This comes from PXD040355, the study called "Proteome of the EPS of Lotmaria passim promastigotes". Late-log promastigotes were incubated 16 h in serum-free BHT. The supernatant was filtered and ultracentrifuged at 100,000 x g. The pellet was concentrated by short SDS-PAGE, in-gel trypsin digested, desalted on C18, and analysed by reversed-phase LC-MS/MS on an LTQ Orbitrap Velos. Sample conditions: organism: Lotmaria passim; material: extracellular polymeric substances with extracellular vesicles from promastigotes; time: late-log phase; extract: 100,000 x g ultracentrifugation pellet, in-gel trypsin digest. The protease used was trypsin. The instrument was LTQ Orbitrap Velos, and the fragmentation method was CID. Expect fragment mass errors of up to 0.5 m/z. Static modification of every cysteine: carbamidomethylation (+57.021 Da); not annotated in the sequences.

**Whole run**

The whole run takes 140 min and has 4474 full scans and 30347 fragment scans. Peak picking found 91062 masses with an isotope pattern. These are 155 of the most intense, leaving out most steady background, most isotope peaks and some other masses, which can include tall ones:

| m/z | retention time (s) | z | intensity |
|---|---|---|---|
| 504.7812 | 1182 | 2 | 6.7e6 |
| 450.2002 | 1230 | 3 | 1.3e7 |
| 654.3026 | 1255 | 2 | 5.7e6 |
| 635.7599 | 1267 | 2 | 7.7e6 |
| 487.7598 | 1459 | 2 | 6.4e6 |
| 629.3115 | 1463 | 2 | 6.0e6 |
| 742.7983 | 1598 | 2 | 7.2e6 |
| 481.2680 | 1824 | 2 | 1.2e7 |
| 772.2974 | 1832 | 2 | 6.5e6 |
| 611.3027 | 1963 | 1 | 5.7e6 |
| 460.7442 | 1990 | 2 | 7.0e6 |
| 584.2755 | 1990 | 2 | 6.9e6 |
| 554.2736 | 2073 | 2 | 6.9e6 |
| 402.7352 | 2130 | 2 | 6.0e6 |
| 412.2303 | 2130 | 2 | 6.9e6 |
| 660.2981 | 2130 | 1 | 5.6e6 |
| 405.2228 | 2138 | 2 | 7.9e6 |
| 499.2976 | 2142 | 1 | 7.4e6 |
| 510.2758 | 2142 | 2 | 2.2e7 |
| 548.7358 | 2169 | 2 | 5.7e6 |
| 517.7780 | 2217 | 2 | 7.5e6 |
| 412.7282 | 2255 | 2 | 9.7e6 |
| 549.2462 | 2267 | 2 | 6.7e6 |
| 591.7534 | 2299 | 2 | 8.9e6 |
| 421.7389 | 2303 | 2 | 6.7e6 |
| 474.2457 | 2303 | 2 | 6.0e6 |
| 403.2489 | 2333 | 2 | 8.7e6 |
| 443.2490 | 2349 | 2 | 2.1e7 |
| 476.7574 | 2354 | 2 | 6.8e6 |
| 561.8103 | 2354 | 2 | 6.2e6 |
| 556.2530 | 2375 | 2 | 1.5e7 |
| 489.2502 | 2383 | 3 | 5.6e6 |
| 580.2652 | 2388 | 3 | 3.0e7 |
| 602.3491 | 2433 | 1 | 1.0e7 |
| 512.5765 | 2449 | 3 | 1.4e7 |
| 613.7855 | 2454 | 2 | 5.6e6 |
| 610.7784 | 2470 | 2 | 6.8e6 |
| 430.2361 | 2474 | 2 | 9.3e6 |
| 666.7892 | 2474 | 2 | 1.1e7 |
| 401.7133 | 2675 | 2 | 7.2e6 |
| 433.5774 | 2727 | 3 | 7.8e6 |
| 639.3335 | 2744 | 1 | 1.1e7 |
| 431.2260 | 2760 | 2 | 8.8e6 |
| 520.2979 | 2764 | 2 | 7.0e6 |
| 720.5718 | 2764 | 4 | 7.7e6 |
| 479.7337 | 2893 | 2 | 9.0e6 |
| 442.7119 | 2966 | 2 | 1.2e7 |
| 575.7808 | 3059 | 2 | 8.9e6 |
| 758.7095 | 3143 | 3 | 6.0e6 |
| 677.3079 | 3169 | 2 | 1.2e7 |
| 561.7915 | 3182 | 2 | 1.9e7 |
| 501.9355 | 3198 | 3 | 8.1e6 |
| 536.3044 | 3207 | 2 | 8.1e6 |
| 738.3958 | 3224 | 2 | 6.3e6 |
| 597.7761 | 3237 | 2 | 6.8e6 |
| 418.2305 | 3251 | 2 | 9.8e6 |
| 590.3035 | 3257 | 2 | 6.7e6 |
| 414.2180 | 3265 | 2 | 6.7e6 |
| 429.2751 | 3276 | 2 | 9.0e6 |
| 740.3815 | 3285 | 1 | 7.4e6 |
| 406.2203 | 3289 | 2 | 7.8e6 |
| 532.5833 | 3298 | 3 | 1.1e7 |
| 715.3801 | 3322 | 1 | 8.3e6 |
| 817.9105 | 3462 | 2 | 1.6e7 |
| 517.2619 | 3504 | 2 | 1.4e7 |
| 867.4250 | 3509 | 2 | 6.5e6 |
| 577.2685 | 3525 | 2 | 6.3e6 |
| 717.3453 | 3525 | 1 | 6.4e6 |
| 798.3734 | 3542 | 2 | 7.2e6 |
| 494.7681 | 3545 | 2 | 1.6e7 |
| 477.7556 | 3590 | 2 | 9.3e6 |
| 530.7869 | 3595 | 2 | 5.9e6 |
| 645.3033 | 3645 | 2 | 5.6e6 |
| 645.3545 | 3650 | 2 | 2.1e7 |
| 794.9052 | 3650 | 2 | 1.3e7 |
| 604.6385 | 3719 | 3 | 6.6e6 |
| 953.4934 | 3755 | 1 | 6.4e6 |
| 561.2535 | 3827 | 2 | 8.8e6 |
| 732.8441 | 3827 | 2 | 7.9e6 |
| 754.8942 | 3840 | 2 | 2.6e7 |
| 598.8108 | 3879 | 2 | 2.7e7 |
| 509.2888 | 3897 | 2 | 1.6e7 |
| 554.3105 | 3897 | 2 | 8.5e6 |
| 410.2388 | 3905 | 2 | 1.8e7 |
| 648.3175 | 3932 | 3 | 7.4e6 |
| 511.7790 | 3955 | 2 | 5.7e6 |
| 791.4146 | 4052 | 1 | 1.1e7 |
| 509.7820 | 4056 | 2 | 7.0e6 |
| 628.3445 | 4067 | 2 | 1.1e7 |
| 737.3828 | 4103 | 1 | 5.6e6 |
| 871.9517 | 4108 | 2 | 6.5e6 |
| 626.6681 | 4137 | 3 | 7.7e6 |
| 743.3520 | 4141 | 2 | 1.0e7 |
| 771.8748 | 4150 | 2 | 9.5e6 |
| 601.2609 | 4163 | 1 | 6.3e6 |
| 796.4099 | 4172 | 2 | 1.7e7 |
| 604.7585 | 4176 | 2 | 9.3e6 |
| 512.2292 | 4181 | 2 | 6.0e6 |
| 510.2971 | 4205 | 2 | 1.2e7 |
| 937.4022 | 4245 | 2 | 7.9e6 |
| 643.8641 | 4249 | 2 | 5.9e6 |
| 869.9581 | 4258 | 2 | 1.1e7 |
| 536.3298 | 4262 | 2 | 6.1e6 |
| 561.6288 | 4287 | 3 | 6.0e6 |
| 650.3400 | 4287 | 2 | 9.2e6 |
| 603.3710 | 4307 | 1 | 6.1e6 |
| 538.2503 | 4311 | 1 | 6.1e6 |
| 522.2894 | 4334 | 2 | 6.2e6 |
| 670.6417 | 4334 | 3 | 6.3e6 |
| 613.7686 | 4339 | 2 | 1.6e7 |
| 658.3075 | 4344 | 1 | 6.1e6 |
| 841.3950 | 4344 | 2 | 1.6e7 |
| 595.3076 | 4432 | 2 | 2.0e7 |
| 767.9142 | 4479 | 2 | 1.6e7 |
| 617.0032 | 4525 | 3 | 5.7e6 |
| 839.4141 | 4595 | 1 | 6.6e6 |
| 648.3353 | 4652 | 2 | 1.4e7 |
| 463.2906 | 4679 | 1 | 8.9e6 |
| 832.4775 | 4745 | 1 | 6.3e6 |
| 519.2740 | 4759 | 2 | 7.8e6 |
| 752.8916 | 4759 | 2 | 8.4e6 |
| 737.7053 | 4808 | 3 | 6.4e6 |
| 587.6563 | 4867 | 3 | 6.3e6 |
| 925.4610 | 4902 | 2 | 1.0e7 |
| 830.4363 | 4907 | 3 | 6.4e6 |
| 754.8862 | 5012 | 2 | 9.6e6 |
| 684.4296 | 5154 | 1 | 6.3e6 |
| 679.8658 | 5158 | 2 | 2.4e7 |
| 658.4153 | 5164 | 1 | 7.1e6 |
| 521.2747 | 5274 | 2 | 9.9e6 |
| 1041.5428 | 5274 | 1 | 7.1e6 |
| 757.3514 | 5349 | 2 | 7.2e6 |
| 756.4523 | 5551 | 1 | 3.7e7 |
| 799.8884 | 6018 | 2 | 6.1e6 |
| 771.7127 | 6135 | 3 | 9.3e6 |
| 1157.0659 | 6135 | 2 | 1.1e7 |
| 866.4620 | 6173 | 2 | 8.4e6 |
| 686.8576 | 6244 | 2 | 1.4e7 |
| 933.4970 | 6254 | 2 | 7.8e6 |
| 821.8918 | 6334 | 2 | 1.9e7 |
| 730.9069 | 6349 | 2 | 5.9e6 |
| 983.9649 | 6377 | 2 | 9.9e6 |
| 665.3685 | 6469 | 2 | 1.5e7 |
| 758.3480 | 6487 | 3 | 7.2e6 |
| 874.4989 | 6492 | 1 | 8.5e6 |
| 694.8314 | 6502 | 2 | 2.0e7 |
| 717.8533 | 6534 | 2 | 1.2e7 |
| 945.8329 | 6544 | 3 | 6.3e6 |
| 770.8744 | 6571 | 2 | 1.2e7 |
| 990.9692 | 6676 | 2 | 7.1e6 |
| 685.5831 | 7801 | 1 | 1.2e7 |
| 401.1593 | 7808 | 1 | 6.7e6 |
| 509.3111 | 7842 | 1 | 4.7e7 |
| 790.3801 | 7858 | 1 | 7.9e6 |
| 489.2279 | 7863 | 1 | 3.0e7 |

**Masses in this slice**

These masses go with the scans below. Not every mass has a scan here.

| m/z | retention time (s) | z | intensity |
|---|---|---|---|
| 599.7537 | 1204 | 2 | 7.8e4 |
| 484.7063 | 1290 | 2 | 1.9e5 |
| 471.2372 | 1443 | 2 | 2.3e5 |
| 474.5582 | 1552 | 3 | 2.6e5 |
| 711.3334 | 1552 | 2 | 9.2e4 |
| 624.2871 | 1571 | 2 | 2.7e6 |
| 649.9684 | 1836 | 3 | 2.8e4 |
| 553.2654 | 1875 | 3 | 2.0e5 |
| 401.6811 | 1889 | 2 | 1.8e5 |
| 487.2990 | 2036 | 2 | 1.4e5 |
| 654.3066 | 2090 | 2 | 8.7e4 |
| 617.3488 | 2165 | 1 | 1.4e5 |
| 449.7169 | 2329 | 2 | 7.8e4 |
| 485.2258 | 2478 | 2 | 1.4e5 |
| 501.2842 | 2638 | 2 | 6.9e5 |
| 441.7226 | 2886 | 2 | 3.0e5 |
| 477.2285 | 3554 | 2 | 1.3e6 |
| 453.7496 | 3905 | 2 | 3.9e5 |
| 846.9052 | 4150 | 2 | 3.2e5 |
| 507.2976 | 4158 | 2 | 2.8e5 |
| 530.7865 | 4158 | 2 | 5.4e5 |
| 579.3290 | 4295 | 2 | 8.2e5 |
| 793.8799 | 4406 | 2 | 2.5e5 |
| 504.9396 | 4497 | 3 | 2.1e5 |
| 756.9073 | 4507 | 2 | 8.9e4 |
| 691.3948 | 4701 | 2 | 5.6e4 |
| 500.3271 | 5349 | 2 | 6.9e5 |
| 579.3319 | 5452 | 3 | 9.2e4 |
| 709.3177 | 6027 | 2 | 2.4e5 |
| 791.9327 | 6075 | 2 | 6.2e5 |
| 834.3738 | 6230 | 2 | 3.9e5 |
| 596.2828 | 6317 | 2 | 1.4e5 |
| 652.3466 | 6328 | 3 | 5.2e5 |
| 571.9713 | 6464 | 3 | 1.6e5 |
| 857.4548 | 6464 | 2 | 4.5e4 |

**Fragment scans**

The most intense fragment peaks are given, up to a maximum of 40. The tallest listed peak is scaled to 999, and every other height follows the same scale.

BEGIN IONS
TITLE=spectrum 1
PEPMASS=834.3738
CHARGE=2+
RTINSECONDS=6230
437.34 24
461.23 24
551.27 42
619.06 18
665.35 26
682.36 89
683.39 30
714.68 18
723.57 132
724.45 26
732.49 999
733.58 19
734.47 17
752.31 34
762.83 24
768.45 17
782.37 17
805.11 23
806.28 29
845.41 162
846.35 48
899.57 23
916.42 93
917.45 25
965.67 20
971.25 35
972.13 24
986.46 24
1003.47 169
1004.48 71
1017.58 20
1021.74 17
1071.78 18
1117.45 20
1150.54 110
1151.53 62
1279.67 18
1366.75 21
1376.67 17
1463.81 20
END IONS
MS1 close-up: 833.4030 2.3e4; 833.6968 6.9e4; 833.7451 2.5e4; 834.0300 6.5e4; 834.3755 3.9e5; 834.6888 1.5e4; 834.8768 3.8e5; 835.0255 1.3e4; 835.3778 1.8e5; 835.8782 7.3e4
Sequence: GFP[+15.9949]SEFAAYMNYVR
Probability: 0.70
Other contenders: GFPSEFAAYM[+15.9949]NYVR (0.30)
These differ only in where the modification sits.
Fragment matches (best match):
  437.34 y3
  551.27 y4
  665.35 y5-NH3
  682.36 y5
  683.39 y5 13C
  723.57 y12-H2O²⁺
  732.49 y12²⁺
  752.31 b7
  845.41 y6
  846.35 y6 13C
  899.57 y7-NH3
  916.42 y7
  917.45 y7 13C
  986.46 b9
  1376.67 b12-H2O
  1463.81 y12

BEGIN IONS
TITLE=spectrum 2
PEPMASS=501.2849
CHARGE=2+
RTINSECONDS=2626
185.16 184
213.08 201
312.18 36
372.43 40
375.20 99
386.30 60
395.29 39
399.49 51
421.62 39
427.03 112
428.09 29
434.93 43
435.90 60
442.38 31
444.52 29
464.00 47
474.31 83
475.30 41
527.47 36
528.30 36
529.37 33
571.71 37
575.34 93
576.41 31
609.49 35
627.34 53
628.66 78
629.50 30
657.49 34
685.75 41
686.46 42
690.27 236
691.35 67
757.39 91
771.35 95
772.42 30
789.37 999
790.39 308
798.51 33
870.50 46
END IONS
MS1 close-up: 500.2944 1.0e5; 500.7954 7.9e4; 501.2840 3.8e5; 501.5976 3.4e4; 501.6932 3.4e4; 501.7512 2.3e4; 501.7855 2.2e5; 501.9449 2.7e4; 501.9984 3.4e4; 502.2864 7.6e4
Sequence: IVVSEVAER
Probability: 0.99
Fragment matches:
  185.16 a2
  213.08 b2
  312.18 b3
  375.20 y3
  395.29 y7²⁺
  474.31 y4
  528.30 b5
  627.34 b6
  690.27 y6
  691.35 y6 13C
  771.35 y7-H2O
  789.37 y7
  790.39 y7 13C
  870.50 y8-H2O

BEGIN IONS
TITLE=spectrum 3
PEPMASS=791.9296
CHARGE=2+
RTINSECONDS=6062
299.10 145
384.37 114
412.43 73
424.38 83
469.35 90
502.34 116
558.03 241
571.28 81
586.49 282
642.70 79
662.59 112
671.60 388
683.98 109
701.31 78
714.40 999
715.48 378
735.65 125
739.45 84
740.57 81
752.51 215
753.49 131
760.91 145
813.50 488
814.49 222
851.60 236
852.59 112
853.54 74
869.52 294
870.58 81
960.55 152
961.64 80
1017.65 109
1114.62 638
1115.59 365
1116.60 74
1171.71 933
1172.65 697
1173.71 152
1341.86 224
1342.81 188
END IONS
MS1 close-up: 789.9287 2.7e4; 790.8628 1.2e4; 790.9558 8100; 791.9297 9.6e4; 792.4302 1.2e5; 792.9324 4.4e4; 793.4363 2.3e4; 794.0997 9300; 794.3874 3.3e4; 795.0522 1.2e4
Sequence: IQGIGPGFVPDVLDR
Probability: 0.99
Fragment matches:
  299.10 b3
  384.37 a4
  412.43 b4
  469.35 b5
  502.34 y4
  558.03 y10²⁺
  586.49 y11²⁺
  642.70 y12²⁺
  662.59 y13-H2O²⁺
  671.60 y13²⁺
  714.40 y6
  715.48 y6 13C
  735.65 y14²⁺
  752.51 b8-H2O
  753.49 b8-H2O 13C
  813.50 y7
  814.49 y7 13C
  851.60 b9-H2O
  852.59 b9-H2O 13C
  869.52 b9
  870.58 b9 13C
  960.55 y8
  961.64 y8 13C
  1017.65 y9
  1114.62 y10
  1115.59 y10 13C
  1171.71 y11
  1172.65 y11 13C
  1341.86 y13
  1342.81 y13 13C

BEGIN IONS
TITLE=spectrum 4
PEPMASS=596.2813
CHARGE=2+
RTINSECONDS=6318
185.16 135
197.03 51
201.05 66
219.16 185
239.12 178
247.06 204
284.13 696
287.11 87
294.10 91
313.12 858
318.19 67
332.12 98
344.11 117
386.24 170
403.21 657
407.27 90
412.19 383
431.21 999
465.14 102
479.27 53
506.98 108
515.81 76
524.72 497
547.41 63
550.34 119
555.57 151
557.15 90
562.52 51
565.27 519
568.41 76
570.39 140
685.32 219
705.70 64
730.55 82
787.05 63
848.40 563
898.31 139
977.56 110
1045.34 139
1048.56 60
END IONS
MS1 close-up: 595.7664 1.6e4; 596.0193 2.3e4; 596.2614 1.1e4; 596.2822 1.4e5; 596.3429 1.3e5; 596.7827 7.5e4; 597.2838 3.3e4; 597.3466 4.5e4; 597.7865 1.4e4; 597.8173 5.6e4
Sequence: [+42.0106]-TAEYDYLFK
Probability: 0.99
Fragment matches:
  197.03 b2-H2O
  294.10 y2
  344.11 b3
  407.27 y3
  479.27 a4
  515.81 y8-H2O²⁺
  524.72 y8²⁺
  570.39 y4
  685.32 y5
  848.40 y6
  898.31 b7
  977.56 y7
  1045.34 b8
  1048.56 y8

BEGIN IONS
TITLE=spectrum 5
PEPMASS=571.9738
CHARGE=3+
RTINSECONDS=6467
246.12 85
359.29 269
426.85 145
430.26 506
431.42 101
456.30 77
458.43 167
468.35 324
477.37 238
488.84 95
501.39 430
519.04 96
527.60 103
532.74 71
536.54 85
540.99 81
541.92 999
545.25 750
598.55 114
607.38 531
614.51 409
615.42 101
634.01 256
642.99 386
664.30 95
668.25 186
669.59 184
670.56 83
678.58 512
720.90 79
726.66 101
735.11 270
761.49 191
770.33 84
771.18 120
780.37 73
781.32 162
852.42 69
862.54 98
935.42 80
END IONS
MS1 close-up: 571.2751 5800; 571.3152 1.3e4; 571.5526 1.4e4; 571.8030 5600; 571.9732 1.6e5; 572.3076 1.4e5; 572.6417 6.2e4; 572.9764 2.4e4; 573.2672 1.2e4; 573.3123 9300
Sequence: HTNDEAIATFLAAIAR
Probability: 0.90
Fragment matches:
  246.12 y2
  359.29 y3
  426.85 b8²⁺
  430.26 y4
  431.42 y4 13C
  458.43 y9-H2O²⁺
  468.35 b4 or b9-H2O²⁺
  477.37 b9²⁺
  501.39 y5
  541.92 b10-H2O²⁺
  598.55 b11-H2O²⁺
  607.38 b11²⁺
  614.51 y6
  615.42 y6 13C
  634.01 b12-H2O²⁺
  642.99 b12²⁺
  668.25 b6
  669.59 b13-H2O²⁺
  678.58 b13²⁺
  735.11 b14²⁺
  761.49 y7
  770.33 b15²⁺
  781.32 b7
  852.42 b8
  862.54 y8
  935.42 b9-H2O

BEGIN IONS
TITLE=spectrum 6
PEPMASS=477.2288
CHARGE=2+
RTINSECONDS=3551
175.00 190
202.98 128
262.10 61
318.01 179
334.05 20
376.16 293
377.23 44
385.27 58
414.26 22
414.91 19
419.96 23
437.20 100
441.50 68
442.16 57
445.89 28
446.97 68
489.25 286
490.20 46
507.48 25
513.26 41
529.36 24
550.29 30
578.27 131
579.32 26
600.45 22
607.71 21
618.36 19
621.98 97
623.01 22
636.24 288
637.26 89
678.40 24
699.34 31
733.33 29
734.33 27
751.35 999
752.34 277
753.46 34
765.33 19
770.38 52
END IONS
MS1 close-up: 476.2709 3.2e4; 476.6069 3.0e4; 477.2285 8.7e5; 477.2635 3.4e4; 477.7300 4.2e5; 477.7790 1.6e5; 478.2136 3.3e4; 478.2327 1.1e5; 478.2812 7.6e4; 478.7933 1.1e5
Sequence: AMDFLNSR
Probability: 0.99
Fragment matches:
  175.00 a2 or y1
  202.98 b2
  262.10 y2
  318.01 b3
  376.16 y3
  377.23 y3 13C
  437.20 a4
  489.25 y4
  490.20 y4 13C
  578.27 b5
  579.32 b5 13C
  618.36 y5-H2O
  636.24 y5
  637.26 y5 13C
  733.33 y6-H2O
  751.35 y6
  752.34 y6 13C

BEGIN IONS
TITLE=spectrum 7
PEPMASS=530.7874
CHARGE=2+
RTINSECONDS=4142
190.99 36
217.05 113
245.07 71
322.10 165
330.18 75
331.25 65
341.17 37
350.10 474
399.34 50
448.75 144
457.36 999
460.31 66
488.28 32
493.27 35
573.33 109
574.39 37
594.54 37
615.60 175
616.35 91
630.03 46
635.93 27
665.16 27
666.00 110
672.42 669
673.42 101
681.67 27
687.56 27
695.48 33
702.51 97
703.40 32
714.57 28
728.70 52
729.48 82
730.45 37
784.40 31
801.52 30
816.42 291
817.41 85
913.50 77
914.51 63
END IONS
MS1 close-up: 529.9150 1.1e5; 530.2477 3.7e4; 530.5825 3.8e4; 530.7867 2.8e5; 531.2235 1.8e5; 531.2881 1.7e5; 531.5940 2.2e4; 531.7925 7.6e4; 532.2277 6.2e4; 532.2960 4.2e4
Sequence: no reliable match

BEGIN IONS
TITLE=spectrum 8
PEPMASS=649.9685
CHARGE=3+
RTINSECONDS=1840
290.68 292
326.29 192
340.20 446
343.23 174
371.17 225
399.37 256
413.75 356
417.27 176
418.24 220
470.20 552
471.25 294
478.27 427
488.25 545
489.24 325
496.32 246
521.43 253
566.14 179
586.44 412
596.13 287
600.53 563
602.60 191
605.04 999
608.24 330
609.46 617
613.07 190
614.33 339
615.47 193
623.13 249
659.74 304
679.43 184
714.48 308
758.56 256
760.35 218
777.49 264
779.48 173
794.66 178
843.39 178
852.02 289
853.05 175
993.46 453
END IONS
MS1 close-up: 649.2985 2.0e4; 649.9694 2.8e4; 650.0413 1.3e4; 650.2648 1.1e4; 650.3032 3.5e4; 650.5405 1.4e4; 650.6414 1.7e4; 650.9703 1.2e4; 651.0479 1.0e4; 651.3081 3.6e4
Sequence: ARDQHAFESEQQMGSVK
Probability: 0.99
Fragment matches:
  340.20 b6²⁺
  343.23 b3
  413.75 b7²⁺
  478.27 b8²⁺
  521.43 y5
  586.44 b10²⁺
  608.24 b5
  679.43 b6
  714.48 b12²⁺
  760.35 y7-NH3
  777.49 y7
  852.02 b15²⁺ or y15-H2O²⁺
  993.46 y9

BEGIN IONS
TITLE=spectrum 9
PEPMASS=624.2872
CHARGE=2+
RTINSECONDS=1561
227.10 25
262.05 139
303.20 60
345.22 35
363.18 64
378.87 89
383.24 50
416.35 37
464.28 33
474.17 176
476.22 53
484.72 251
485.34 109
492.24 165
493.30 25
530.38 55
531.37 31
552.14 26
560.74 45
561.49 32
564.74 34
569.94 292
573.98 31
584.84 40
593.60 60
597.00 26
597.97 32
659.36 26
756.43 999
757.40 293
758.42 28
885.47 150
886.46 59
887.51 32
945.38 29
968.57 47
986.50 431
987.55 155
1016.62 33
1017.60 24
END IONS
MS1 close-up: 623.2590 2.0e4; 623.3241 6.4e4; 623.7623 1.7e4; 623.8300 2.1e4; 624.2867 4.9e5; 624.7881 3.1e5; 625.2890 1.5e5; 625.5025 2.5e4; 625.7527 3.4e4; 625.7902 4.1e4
Sequence: TCTEPENIQR
Probability: 0.99
Fragment matches:
  262.05 b2
  303.20 y2
  345.22 b3-H2O
  363.18 b3
  378.87 y6²⁺
  416.35 y3
  464.28 a4
  474.17 b4-H2O
  484.72 y8-H2O²⁺
  492.24 b4
  493.30 b4 13C
  530.38 y4
  573.98 y9²⁺
  659.36 y5
  756.43 y6
  757.40 y6 13C
  885.47 y7
  886.46 y7 13C
  945.38 b8
  968.57 y8-H2O
  986.50 y8
  987.55 y8 13C

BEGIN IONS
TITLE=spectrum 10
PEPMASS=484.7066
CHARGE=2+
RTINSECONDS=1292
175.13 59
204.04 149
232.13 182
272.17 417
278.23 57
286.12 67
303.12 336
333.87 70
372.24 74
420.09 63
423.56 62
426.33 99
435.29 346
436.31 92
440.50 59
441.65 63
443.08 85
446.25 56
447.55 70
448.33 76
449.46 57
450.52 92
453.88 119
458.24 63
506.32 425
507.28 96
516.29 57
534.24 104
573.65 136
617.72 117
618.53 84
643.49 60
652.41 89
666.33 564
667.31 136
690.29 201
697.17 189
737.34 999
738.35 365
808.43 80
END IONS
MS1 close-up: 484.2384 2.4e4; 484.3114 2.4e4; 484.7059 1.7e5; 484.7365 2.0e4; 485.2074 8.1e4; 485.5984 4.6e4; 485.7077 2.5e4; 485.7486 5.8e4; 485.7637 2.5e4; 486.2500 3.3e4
Sequence: CAACAYPR
Probability: 0.99
Fragment matches:
  175.13 y1
  204.04 a2
  232.13 b2
  272.17 y2
  286.12 b3-NH3
  303.12 b3
  333.87 y5²⁺
  435.29 y3
  436.31 y3 13C
  506.32 y4
  507.28 y4 13C
  516.29 b5-H2O
  534.24 b5
  666.33 y5
  667.31 y5 13C
  697.17 b6
  737.34 y6
  738.35 y6 13C
  808.43 y7

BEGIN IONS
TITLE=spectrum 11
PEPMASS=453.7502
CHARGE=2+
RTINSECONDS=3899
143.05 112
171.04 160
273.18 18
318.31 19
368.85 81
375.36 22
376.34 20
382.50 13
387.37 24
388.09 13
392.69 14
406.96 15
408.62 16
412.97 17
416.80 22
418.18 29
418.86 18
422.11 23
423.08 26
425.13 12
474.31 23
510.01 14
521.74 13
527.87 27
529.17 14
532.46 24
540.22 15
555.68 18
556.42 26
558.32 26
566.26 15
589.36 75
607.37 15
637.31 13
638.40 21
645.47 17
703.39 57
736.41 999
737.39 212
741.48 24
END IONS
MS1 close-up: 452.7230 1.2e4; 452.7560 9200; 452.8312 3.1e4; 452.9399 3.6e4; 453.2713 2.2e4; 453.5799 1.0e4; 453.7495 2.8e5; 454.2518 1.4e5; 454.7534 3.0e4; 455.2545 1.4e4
Sequence: AVFDVIDK
Probability: 0.99
Fragment matches:
  143.05 a2
  171.04 b2
  368.85 y6²⁺
  375.36 y3
  418.18 y7²⁺
  474.31 y4
  532.46 b5
  589.36 y5
  736.41 y6
  737.39 y6 13C

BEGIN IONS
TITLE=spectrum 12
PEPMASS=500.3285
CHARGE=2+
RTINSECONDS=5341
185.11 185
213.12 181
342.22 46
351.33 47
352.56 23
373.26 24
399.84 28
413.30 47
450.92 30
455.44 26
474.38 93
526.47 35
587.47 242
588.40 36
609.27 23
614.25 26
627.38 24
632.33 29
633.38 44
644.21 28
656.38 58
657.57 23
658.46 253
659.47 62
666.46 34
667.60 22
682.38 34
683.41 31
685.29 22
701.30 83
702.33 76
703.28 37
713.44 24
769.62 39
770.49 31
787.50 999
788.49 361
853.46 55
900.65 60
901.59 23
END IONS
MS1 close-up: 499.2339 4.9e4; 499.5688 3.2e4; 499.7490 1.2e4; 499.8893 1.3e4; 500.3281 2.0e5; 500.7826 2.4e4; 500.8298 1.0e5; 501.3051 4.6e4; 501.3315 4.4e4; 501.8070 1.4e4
Sequence: VLEALTLLK
Probability: 0.99
Fragment matches:
  185.11 a2
  213.12 b2
  342.22 b3
  373.26 y3
  413.30 b4
  450.92 y8²⁺
  474.38 y4
  526.47 b5
  587.47 y5
  588.40 y5 13C
  627.38 b6
  658.46 y6
  659.47 y6 13C
  787.50 y7
  788.49 y7 13C
  853.46 b8
  900.65 y8
  901.59 y8 13C

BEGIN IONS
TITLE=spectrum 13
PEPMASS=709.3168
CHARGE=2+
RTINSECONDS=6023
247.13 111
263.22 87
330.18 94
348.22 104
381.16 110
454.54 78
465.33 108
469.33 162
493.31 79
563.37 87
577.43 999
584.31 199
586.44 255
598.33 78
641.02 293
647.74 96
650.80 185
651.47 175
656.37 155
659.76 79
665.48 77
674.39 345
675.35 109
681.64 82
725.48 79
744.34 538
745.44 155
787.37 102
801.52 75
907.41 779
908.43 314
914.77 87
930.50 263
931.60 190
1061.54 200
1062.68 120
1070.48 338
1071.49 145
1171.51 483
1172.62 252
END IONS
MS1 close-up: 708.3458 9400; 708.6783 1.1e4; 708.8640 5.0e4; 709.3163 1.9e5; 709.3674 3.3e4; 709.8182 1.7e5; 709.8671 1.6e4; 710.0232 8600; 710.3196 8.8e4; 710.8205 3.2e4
Sequence: VFTYYCDFFR
Probability: 0.99
Fragment matches:
  247.13 b2
  330.18 b3-H2O
  348.22 b3
  454.54 y6²⁺
  469.33 y3
  493.31 b4-H2O
  577.43 y8-H2O²⁺
  584.31 y4
  586.44 y8²⁺
  650.80 y9-H2O²⁺
  656.37 b5-H2O
  659.76 y9²⁺
  674.39 b5
  675.35 b5 13C
  744.34 y5
  745.44 y5 13C
  907.41 y6
  908.43 y6 13C
  1070.48 y7
  1071.49 y7 13C
  1171.51 y8
  1172.62 y8 13C

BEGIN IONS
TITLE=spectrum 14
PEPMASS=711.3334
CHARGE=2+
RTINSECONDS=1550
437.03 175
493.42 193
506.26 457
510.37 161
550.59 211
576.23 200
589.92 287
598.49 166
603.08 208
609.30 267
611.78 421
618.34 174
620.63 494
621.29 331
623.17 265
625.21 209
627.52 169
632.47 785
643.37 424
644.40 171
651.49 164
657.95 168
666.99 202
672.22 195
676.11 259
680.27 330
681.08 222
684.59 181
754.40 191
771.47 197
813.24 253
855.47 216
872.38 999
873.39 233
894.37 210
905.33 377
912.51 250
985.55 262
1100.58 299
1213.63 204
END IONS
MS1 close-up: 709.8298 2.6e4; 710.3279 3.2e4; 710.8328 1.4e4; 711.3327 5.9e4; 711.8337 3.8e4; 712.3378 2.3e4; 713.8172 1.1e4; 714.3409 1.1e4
Sequence: SAYDLTQHSNASK
Probability: 0.99
Fragment matches:
  437.03 y8²⁺ or b4
  493.42 y9²⁺ or b9-H2O²⁺
  506.26 y5
  632.47 y11²⁺
  643.37 y6
  644.40 y6 13C
  651.49 b6
  754.40 y7-NH3
  771.47 y7
  855.47 y8-NH3
  872.38 y8
  873.39 y8 13C
  985.55 y9
  1100.58 y10

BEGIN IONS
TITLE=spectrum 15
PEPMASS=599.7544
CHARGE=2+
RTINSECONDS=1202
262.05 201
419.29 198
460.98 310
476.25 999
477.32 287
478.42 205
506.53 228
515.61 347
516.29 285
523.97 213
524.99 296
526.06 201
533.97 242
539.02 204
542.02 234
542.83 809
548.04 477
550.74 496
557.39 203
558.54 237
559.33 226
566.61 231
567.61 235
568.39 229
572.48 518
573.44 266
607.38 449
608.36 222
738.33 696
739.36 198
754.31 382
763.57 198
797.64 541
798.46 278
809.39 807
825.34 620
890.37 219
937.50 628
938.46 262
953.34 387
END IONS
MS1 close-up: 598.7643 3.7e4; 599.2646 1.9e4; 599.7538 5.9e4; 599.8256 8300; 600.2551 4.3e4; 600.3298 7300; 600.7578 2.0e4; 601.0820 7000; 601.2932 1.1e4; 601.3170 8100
Sequence: NM[+15.9949]QAMMGSANK
Probability: 0.70
Other contenders: NMQAM[+15.9949]MGSANK (0.25)
These differ only in where the modification sits.
Fragment matches (best match):
  262.05 b2
  419.29 y4
  460.98 b4
  476.25 y5
  477.32 y5 13C
  542.83 y10²⁺
  607.38 y6
  608.36 y6 13C
  738.33 y7
  739.36 y7 13C
  809.39 y8
  937.50 y9

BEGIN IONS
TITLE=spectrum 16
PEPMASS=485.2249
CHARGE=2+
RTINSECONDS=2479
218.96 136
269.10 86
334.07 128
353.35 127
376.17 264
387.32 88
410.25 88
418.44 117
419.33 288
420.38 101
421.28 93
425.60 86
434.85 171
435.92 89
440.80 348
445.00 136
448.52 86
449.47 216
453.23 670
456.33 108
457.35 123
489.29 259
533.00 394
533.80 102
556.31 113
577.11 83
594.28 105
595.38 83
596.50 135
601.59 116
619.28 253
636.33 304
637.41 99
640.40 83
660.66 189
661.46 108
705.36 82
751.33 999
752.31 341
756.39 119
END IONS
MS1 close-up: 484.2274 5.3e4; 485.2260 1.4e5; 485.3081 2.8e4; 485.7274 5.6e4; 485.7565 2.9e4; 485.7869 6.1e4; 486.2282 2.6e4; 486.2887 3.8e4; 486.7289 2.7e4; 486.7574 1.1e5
Compared with scan 6, the neutral mass is about 15.99 Da heavier. The peaks in common include scan 6's y3, y4, y5 and y6. Shifted by that mass: scan 6's b2 to 218.96, b3 to 334.07, b5 to 594.28.
Sequence: AM[+15.9949]DFLNSR
Probability: 0.99
Fragment matches:
  218.96 b2
  334.07 b3
  376.17 y3
  440.80 y7-H2O²⁺
  489.29 y4
  594.28 b5
  619.28 y5-NH3
  636.33 y5
  637.41 y5 13C
  751.33 y6
  752.31 y6 13C

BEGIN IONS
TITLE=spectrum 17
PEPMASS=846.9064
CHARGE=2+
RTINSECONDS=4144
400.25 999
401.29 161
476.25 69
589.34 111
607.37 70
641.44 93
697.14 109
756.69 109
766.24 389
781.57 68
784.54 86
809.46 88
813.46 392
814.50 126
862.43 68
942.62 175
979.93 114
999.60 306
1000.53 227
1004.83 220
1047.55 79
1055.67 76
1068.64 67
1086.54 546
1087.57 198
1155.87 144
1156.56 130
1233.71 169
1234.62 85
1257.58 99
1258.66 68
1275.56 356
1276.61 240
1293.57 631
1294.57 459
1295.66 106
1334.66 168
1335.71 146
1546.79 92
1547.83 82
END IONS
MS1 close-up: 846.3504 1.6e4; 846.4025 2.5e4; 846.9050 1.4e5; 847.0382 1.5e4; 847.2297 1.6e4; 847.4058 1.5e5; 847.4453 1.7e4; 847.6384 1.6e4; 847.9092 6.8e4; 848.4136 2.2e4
Sequence: GDSVTFSGEGDQIPGVK
Probability: 0.99
Fragment matches:
  400.25 y4
  401.29 y4 13C
  589.34 b6-H2O
  607.37 b6
  641.44 y6
  809.46 y16-H2O²⁺
  813.46 y8
  814.50 y8 13C
  862.43 b9-H2O
  942.62 y9
  999.60 y10
  1000.53 y10 13C
  1068.64 y11-H2O
  1086.54 y11
  1087.57 y11 13C
  1233.71 y12
  1234.62 y12 13C
  1275.56 b13-H2O
  1276.61 b13-H2O 13C
  1293.57 b13
  1294.57 b13 13C
  1334.66 y13
  1335.71 y13 13C
  1546.79 b16
  1547.83 b16 13C

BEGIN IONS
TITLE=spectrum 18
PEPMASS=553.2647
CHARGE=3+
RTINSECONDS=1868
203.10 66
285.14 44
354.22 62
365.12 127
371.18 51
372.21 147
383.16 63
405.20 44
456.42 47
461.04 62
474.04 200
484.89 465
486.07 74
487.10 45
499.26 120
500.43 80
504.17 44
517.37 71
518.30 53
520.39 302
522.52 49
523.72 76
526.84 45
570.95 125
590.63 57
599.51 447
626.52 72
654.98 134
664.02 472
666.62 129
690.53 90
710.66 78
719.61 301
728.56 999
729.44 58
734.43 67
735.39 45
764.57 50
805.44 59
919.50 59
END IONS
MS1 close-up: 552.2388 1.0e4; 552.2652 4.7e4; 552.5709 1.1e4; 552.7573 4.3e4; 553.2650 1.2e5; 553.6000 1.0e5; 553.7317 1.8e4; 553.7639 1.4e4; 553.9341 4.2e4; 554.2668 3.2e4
Sequence: AMEEGTAGPEADPKVR
Probability: 0.99
Fragment matches:
  203.10 b2
  365.12 b8-H2O²⁺
  456.42 y8²⁺
  461.04 b4
  484.89 y9²⁺
  499.26 y4
  520.39 y10²⁺
  570.95 y11²⁺
  599.51 y12²⁺
  654.98 y13-H2O²⁺
  664.02 y13²⁺
  690.53 b7
  728.56 y14²⁺

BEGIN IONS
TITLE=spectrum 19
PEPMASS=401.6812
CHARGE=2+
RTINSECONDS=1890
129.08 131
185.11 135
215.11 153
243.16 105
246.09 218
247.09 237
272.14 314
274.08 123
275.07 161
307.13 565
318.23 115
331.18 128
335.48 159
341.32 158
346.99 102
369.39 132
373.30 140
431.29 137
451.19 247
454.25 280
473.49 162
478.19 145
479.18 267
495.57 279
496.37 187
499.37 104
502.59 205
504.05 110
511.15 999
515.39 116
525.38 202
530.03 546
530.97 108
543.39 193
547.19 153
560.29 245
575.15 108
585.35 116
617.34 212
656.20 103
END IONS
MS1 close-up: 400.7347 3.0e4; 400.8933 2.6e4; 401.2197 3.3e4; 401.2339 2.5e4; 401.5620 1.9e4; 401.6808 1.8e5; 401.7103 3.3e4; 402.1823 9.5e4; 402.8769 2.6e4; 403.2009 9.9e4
Sequence: no peptide assigned

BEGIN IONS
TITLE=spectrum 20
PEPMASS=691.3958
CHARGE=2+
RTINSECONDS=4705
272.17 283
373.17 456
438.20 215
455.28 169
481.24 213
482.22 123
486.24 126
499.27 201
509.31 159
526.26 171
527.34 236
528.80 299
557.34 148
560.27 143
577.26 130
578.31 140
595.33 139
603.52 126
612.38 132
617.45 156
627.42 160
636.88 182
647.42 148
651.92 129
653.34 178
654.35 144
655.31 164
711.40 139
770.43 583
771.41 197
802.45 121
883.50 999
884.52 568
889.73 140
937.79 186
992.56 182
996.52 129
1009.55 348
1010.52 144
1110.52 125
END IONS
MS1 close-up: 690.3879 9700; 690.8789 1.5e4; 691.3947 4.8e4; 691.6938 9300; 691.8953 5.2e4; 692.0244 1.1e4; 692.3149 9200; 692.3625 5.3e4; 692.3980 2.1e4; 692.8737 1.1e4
Sequence: PSNSILVNALTPR
Probability: 0.99
Fragment matches:
  272.17 y2
  373.17 y3
  481.24 b5-H2O
  486.24 y4
  499.27 b5
  557.34 y5
  595.33 b6-NH3
  612.38 b6
  653.34 y6-H2O
  711.40 b7
  770.43 y7
  771.41 y7 13C
  883.50 y8
  884.52 y8 13C
  992.56 b10-NH3
  996.52 y9
  1009.55 b10
  1010.52 b10 13C
  1110.52 b11

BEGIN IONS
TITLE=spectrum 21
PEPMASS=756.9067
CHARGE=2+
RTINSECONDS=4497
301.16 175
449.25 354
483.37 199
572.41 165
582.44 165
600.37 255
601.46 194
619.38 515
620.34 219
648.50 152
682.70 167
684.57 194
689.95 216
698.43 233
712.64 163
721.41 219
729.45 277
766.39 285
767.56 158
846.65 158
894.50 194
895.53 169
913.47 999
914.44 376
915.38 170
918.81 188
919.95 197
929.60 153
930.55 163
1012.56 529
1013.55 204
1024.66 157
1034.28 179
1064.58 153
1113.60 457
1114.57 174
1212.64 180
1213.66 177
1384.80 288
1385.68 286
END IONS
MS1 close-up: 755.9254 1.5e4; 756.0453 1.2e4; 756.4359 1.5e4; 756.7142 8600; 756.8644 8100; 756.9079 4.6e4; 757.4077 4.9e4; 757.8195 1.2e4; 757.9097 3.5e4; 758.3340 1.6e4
Sequence: KGDVTVFFGLSGTGK
Probability: 0.99
Fragment matches:
  301.16 b3
  449.25 y5
  483.37 b5-H2O
  572.41 a6
  582.44 b6-H2O
  600.37 b6
  619.38 y7
  620.34 y7 13C
  729.45 b7-H2O
  766.39 y8
  767.56 y8 13C
  894.50 b8
  913.47 y9
  914.44 y9 13C
  1012.56 y10
  1013.55 y10 13C
  1064.58 b10
  1113.60 y11
  1114.57 y11 13C
  1212.64 y12
  1384.80 y14
  1385.68 y14 13C

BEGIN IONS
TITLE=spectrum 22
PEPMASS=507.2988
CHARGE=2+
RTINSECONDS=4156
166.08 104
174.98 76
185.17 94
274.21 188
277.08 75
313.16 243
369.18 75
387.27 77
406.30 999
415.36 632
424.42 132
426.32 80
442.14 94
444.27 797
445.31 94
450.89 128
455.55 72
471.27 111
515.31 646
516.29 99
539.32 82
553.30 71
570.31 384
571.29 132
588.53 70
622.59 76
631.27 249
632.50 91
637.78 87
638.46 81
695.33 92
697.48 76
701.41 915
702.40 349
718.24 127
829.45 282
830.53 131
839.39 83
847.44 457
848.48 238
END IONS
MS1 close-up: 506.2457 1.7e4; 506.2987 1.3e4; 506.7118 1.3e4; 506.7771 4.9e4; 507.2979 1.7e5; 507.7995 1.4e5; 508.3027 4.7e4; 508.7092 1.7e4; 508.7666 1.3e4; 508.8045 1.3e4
Sequence: LAQWAGLVR
Probability: 0.99
Fragment matches:
  174.98 y1
  185.17 b2
  274.21 y2
  313.16 b3
  369.18 y3-H2O
  387.27 y3
  415.36 y7²⁺
  426.32 y4-H2O
  444.27 y4
  445.31 y4 13C
  450.89 y8²⁺
  471.27 a4
  515.31 y5
  516.29 y5 13C
  553.30 b5-NH3
  570.31 b5
  571.29 b5 13C
  701.41 y6
  702.40 y6 13C
  829.45 y7
  830.53 y7 13C
  839.39 b8

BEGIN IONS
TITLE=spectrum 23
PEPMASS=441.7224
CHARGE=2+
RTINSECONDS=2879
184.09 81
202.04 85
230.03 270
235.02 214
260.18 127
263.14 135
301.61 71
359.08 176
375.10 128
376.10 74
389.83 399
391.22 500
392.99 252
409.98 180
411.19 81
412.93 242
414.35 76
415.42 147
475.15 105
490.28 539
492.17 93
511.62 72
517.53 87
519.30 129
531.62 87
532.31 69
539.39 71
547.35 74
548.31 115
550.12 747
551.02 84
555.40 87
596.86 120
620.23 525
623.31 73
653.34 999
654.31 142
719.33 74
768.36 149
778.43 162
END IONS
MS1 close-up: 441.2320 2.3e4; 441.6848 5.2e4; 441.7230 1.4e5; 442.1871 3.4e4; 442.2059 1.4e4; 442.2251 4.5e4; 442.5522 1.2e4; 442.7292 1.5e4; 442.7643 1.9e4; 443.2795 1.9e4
Sequence: NDYVMLK
Probability: 0.99
Fragment matches:
  202.04 a2
  230.03 b2
  260.18 y2
  375.10 b3-H2O
  391.22 y3
  392.99 b3
  475.15 b4-NH3
  490.28 y4
  492.17 b4
  623.31 b5
  653.34 y5
  654.31 y5 13C
  719.33 b6-NH3
  768.36 y6

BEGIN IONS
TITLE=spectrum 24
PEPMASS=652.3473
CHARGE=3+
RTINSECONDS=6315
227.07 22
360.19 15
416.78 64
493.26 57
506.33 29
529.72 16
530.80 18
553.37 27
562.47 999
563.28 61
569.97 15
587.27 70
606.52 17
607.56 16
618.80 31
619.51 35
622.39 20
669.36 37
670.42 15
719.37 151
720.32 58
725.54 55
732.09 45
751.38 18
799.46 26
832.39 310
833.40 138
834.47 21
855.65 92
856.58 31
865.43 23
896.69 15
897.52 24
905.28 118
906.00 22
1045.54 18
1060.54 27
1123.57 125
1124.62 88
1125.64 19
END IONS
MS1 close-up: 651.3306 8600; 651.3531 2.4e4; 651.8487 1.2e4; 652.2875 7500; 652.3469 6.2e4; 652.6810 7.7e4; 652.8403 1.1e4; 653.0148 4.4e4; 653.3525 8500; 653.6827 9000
Sequence: HNGLAPEIPEDLYFLVK
Probability: 0.99
Fragment matches:
  416.78 b8²⁺
  493.26 b5
  506.33 y4
  553.37 y9-H2O²⁺
  562.47 y9²⁺
  587.27 b11²⁺
  618.80 y10²⁺
  669.36 y5
  670.42 y5 13C
  719.37 b7
  720.32 b7 13C
  725.54 b13²⁺
  732.09 y12²⁺
  832.39 b8
  833.40 b8 13C
  855.65 b15²⁺
  897.52 y7
  905.28 b16²⁺
  1123.57 y9
  1124.62 y9 13C

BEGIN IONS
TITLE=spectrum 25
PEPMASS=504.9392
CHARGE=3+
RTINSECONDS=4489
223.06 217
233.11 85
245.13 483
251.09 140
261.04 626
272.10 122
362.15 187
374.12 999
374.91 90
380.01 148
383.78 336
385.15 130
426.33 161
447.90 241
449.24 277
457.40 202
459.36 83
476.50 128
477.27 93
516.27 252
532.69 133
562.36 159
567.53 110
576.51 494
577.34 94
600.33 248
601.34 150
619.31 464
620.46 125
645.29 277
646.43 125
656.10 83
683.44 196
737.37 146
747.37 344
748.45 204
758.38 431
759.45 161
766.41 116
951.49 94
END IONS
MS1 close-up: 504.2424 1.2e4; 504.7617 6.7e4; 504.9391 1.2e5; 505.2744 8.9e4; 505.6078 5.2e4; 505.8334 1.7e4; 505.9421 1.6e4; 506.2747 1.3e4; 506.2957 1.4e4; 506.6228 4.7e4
The same neutral mass as scan 21, in a different charge state and at about the same time. Shared peaks include that scan's b6, y5, y7 and y8.
Sequence: KGDVTVFFGLSGTGK
Probability: 0.99
Fragment matches:
  251.09 b5²⁺
  362.15 y4
  374.12 b7²⁺
  383.78 y8²⁺
  447.90 b8²⁺
  449.24 y5
  457.40 y9²⁺
  476.50 b9²⁺
  532.69 b10²⁺
  562.36 y6
  567.53 b11-H2O²⁺
  576.51 b11²⁺
  600.33 b6
  619.31 y7
  620.46 y7 13C
  747.37 b7
  748.45 b7 13C
  766.41 y8
  951.49 b9

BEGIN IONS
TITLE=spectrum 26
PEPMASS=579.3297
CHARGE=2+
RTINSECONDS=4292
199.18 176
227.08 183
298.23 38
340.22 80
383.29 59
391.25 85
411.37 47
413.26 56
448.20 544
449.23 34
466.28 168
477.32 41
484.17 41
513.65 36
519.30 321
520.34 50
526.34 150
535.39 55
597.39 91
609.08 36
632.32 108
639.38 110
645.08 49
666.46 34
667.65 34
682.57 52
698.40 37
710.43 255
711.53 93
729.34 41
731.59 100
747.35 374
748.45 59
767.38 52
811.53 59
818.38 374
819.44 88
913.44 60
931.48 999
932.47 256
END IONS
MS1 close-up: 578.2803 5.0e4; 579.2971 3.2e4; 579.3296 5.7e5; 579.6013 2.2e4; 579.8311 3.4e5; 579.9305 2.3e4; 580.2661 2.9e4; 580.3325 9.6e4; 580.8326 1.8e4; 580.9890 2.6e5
Sequence: IILADLAGSER
Probability: 0.98
Fragment matches:
  199.18 a2
  227.08 b2
  340.22 b3
  383.29 a4
  391.25 y3
  411.37 b4
  448.20 y4
  449.23 y4 13C
  466.28 y9²⁺
  519.30 y5
  520.34 y5 13C
  526.34 b5
  632.32 y6
  639.38 b6
  710.43 b7
  711.53 b7 13C
  729.34 y7-H2O
  747.35 y7
  748.45 y7 13C
  767.38 b8
  818.38 y8
  819.44 y8 13C
  913.44 y9-H2O
  931.48 y9
  932.47 y9 13C

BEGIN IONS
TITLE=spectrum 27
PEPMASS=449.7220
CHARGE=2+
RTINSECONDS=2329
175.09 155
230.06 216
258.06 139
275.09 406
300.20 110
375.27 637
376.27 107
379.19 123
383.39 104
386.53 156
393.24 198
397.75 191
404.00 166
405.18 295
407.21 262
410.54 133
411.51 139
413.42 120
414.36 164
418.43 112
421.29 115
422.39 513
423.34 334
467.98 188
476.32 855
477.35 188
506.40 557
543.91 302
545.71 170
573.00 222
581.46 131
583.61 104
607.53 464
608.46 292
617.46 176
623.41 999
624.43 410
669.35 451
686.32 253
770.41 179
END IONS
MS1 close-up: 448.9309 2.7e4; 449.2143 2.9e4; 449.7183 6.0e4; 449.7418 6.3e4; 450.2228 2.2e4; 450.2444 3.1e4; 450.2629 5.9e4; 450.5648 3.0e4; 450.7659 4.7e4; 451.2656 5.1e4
Sequence: CNFTSIR at M+1
Probability: 0.95
Fragment matches:
  175.09 y1
  258.06 b2-NH3
  275.09 b2
  375.27 y3
  376.27 y3 13C
  405.18 b3-NH3
  476.32 y4
  477.35 y4 13C
  623.41 y5
  624.43 y5 13C

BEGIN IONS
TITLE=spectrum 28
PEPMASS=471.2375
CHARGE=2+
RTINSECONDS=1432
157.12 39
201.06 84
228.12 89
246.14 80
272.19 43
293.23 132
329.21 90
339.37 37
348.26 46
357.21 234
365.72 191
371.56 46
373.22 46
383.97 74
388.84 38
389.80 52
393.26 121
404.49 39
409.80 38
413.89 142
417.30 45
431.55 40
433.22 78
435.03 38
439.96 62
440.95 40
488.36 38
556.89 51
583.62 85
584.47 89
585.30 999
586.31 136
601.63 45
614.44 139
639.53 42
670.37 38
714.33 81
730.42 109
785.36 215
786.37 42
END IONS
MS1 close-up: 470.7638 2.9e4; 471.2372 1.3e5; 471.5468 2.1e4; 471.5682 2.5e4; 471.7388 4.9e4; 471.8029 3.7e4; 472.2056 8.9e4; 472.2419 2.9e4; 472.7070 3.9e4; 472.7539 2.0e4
Sequence: GVAEPDTPR
Probability: 0.99
Fragment matches:
  228.12 b3
  272.19 y2
  293.23 y5²⁺
  329.21 a4
  357.21 b4
  373.22 y3
  393.26 y7²⁺
  488.36 y4
  585.30 y5
  586.31 y5 13C
  670.37 b7
  714.33 y6
  785.36 y7
  786.37 y7 13C

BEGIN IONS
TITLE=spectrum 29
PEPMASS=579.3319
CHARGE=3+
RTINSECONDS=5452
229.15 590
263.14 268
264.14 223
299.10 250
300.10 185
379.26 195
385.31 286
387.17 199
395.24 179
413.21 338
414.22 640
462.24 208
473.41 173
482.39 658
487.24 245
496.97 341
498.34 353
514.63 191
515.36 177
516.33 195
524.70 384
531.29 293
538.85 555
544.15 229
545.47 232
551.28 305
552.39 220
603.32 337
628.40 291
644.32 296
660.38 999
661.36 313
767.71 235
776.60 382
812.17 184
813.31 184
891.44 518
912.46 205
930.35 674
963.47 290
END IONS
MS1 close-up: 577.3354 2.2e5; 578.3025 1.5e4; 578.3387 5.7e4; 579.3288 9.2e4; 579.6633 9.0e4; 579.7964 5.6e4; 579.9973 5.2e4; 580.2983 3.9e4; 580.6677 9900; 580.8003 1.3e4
Sequence: IAGLHQITELGSELVR
Probability: 0.90
Fragment matches:
  387.17 y3
  473.41 b9-H2O²⁺
  482.39 b9²⁺
  516.33 y4
  538.85 b10²⁺
  603.32 y5
  660.38 y6
  661.36 y6 13C
  776.60 y14²⁺
  812.17 y15²⁺
  963.47 b9

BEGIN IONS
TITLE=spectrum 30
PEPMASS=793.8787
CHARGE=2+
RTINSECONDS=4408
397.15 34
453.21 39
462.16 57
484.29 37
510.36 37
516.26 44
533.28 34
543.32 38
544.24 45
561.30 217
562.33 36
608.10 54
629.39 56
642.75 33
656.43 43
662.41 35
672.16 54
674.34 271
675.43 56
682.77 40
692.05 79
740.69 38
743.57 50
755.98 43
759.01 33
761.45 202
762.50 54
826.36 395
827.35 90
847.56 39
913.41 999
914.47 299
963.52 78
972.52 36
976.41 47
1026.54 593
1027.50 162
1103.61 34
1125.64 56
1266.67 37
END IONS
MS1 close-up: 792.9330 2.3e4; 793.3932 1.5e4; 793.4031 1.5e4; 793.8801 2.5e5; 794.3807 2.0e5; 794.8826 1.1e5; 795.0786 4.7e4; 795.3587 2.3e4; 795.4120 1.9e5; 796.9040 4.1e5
Sequence: GFQEVISPNMYSSK
Probability: 0.99
Fragment matches:
  462.16 b4
  484.29 y4
  533.28 a5
  543.32 b5-H2O
  544.24 b5-NH3
  561.30 b5
  562.33 b5 13C
  656.43 b6-H2O
  674.34 b6
  675.43 b6 13C
  692.05 y12²⁺
  761.45 b7
  762.50 b7 13C
  826.36 y7
  827.35 y7 13C
  913.41 y8
  914.47 y8 13C
  972.52 b9
  1026.54 y9
  1027.50 y9 13C
  1103.61 b10
  1125.64 y10
  1266.67 b11

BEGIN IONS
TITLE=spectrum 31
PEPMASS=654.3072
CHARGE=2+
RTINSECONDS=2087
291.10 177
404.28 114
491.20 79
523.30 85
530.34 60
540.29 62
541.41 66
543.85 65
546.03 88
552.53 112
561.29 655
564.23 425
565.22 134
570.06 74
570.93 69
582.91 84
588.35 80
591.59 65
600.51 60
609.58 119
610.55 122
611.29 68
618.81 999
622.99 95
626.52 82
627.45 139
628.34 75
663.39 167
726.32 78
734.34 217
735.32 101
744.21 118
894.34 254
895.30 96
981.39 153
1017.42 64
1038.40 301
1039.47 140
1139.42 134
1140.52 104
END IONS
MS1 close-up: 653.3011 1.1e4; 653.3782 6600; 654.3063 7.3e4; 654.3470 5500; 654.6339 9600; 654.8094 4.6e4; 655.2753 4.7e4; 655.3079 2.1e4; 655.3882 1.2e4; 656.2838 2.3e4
Sequence: APTGSCAVCISGK
Probability: 0.99
Fragment matches:
  291.10 y3
  404.28 y4
  491.20 y9²⁺
  561.29 y11-H2O²⁺
  564.23 y5
  565.22 y5 13C
  570.06 y11²⁺
  618.81 y12²⁺
  663.39 y6
  726.32 b8-H2O
  734.34 y7
  735.32 y7 13C
  744.21 b8
  894.34 y8
  895.30 y8 13C
  981.39 y9
  1017.42 b10
  1038.40 y10
  1039.47 y10 13C
  1139.42 y11
  1140.52 y11 13C

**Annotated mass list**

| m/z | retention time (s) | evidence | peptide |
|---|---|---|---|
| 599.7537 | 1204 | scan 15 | NM[+15.9949]QAMMGSANK (site uncertain) |
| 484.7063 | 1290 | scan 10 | CAACAYPR |
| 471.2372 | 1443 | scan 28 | GVAEPDTPR |
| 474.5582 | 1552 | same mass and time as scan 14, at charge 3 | SAYDLTQHSNASK |
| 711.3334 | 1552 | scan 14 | SAYDLTQHSNASK |
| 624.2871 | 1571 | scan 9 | TCTEPENIQR |
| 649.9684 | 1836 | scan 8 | ARDQHAFESEQQMGSVK |
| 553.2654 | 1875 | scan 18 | AMEEGTAGPEADPKVR |
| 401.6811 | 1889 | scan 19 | unlabelled |
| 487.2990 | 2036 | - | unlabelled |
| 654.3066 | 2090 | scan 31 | APTGSCAVCISGK |
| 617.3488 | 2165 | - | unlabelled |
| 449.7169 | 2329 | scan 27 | CNFTSIR at M+1 |
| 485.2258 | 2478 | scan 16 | AM[+15.9949]DFLNSR |
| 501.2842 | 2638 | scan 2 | IVVSEVAER |
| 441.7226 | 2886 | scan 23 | NDYVMLK |
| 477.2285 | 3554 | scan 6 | AMDFLNSR |
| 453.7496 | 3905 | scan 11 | AVFDVIDK |
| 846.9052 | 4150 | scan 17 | GDSVTFSGEGDQIPGVK |
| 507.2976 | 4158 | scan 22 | LAQWAGLVR |
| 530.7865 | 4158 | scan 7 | unlabelled |
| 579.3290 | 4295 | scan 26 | IILADLAGSER |
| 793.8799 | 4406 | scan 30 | GFQEVISPNMYSSK |
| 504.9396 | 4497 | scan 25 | KGDVTVFFGLSGTGK |
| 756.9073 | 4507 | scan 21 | KGDVTVFFGLSGTGK |
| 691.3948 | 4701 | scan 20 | PSNSILVNALTPR |
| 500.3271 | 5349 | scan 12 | VLEALTLLK |
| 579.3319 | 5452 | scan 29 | IAGLHQITELGSELVR |
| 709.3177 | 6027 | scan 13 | VFTYYCDFFR |
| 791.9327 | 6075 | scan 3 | IQGIGPGFVPDVLDR |
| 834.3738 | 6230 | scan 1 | GFP[+15.9949]SEFAAYMNYVR (site uncertain) |
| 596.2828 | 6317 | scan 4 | [+42.0106]-TAEYDYLFK |
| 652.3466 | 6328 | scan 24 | HNGLAPEIPEDLYFLVK |
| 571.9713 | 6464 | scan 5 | HTNDEAIATFLAAIAR |
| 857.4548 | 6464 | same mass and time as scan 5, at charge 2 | HTNDEAIATFLAAIAR |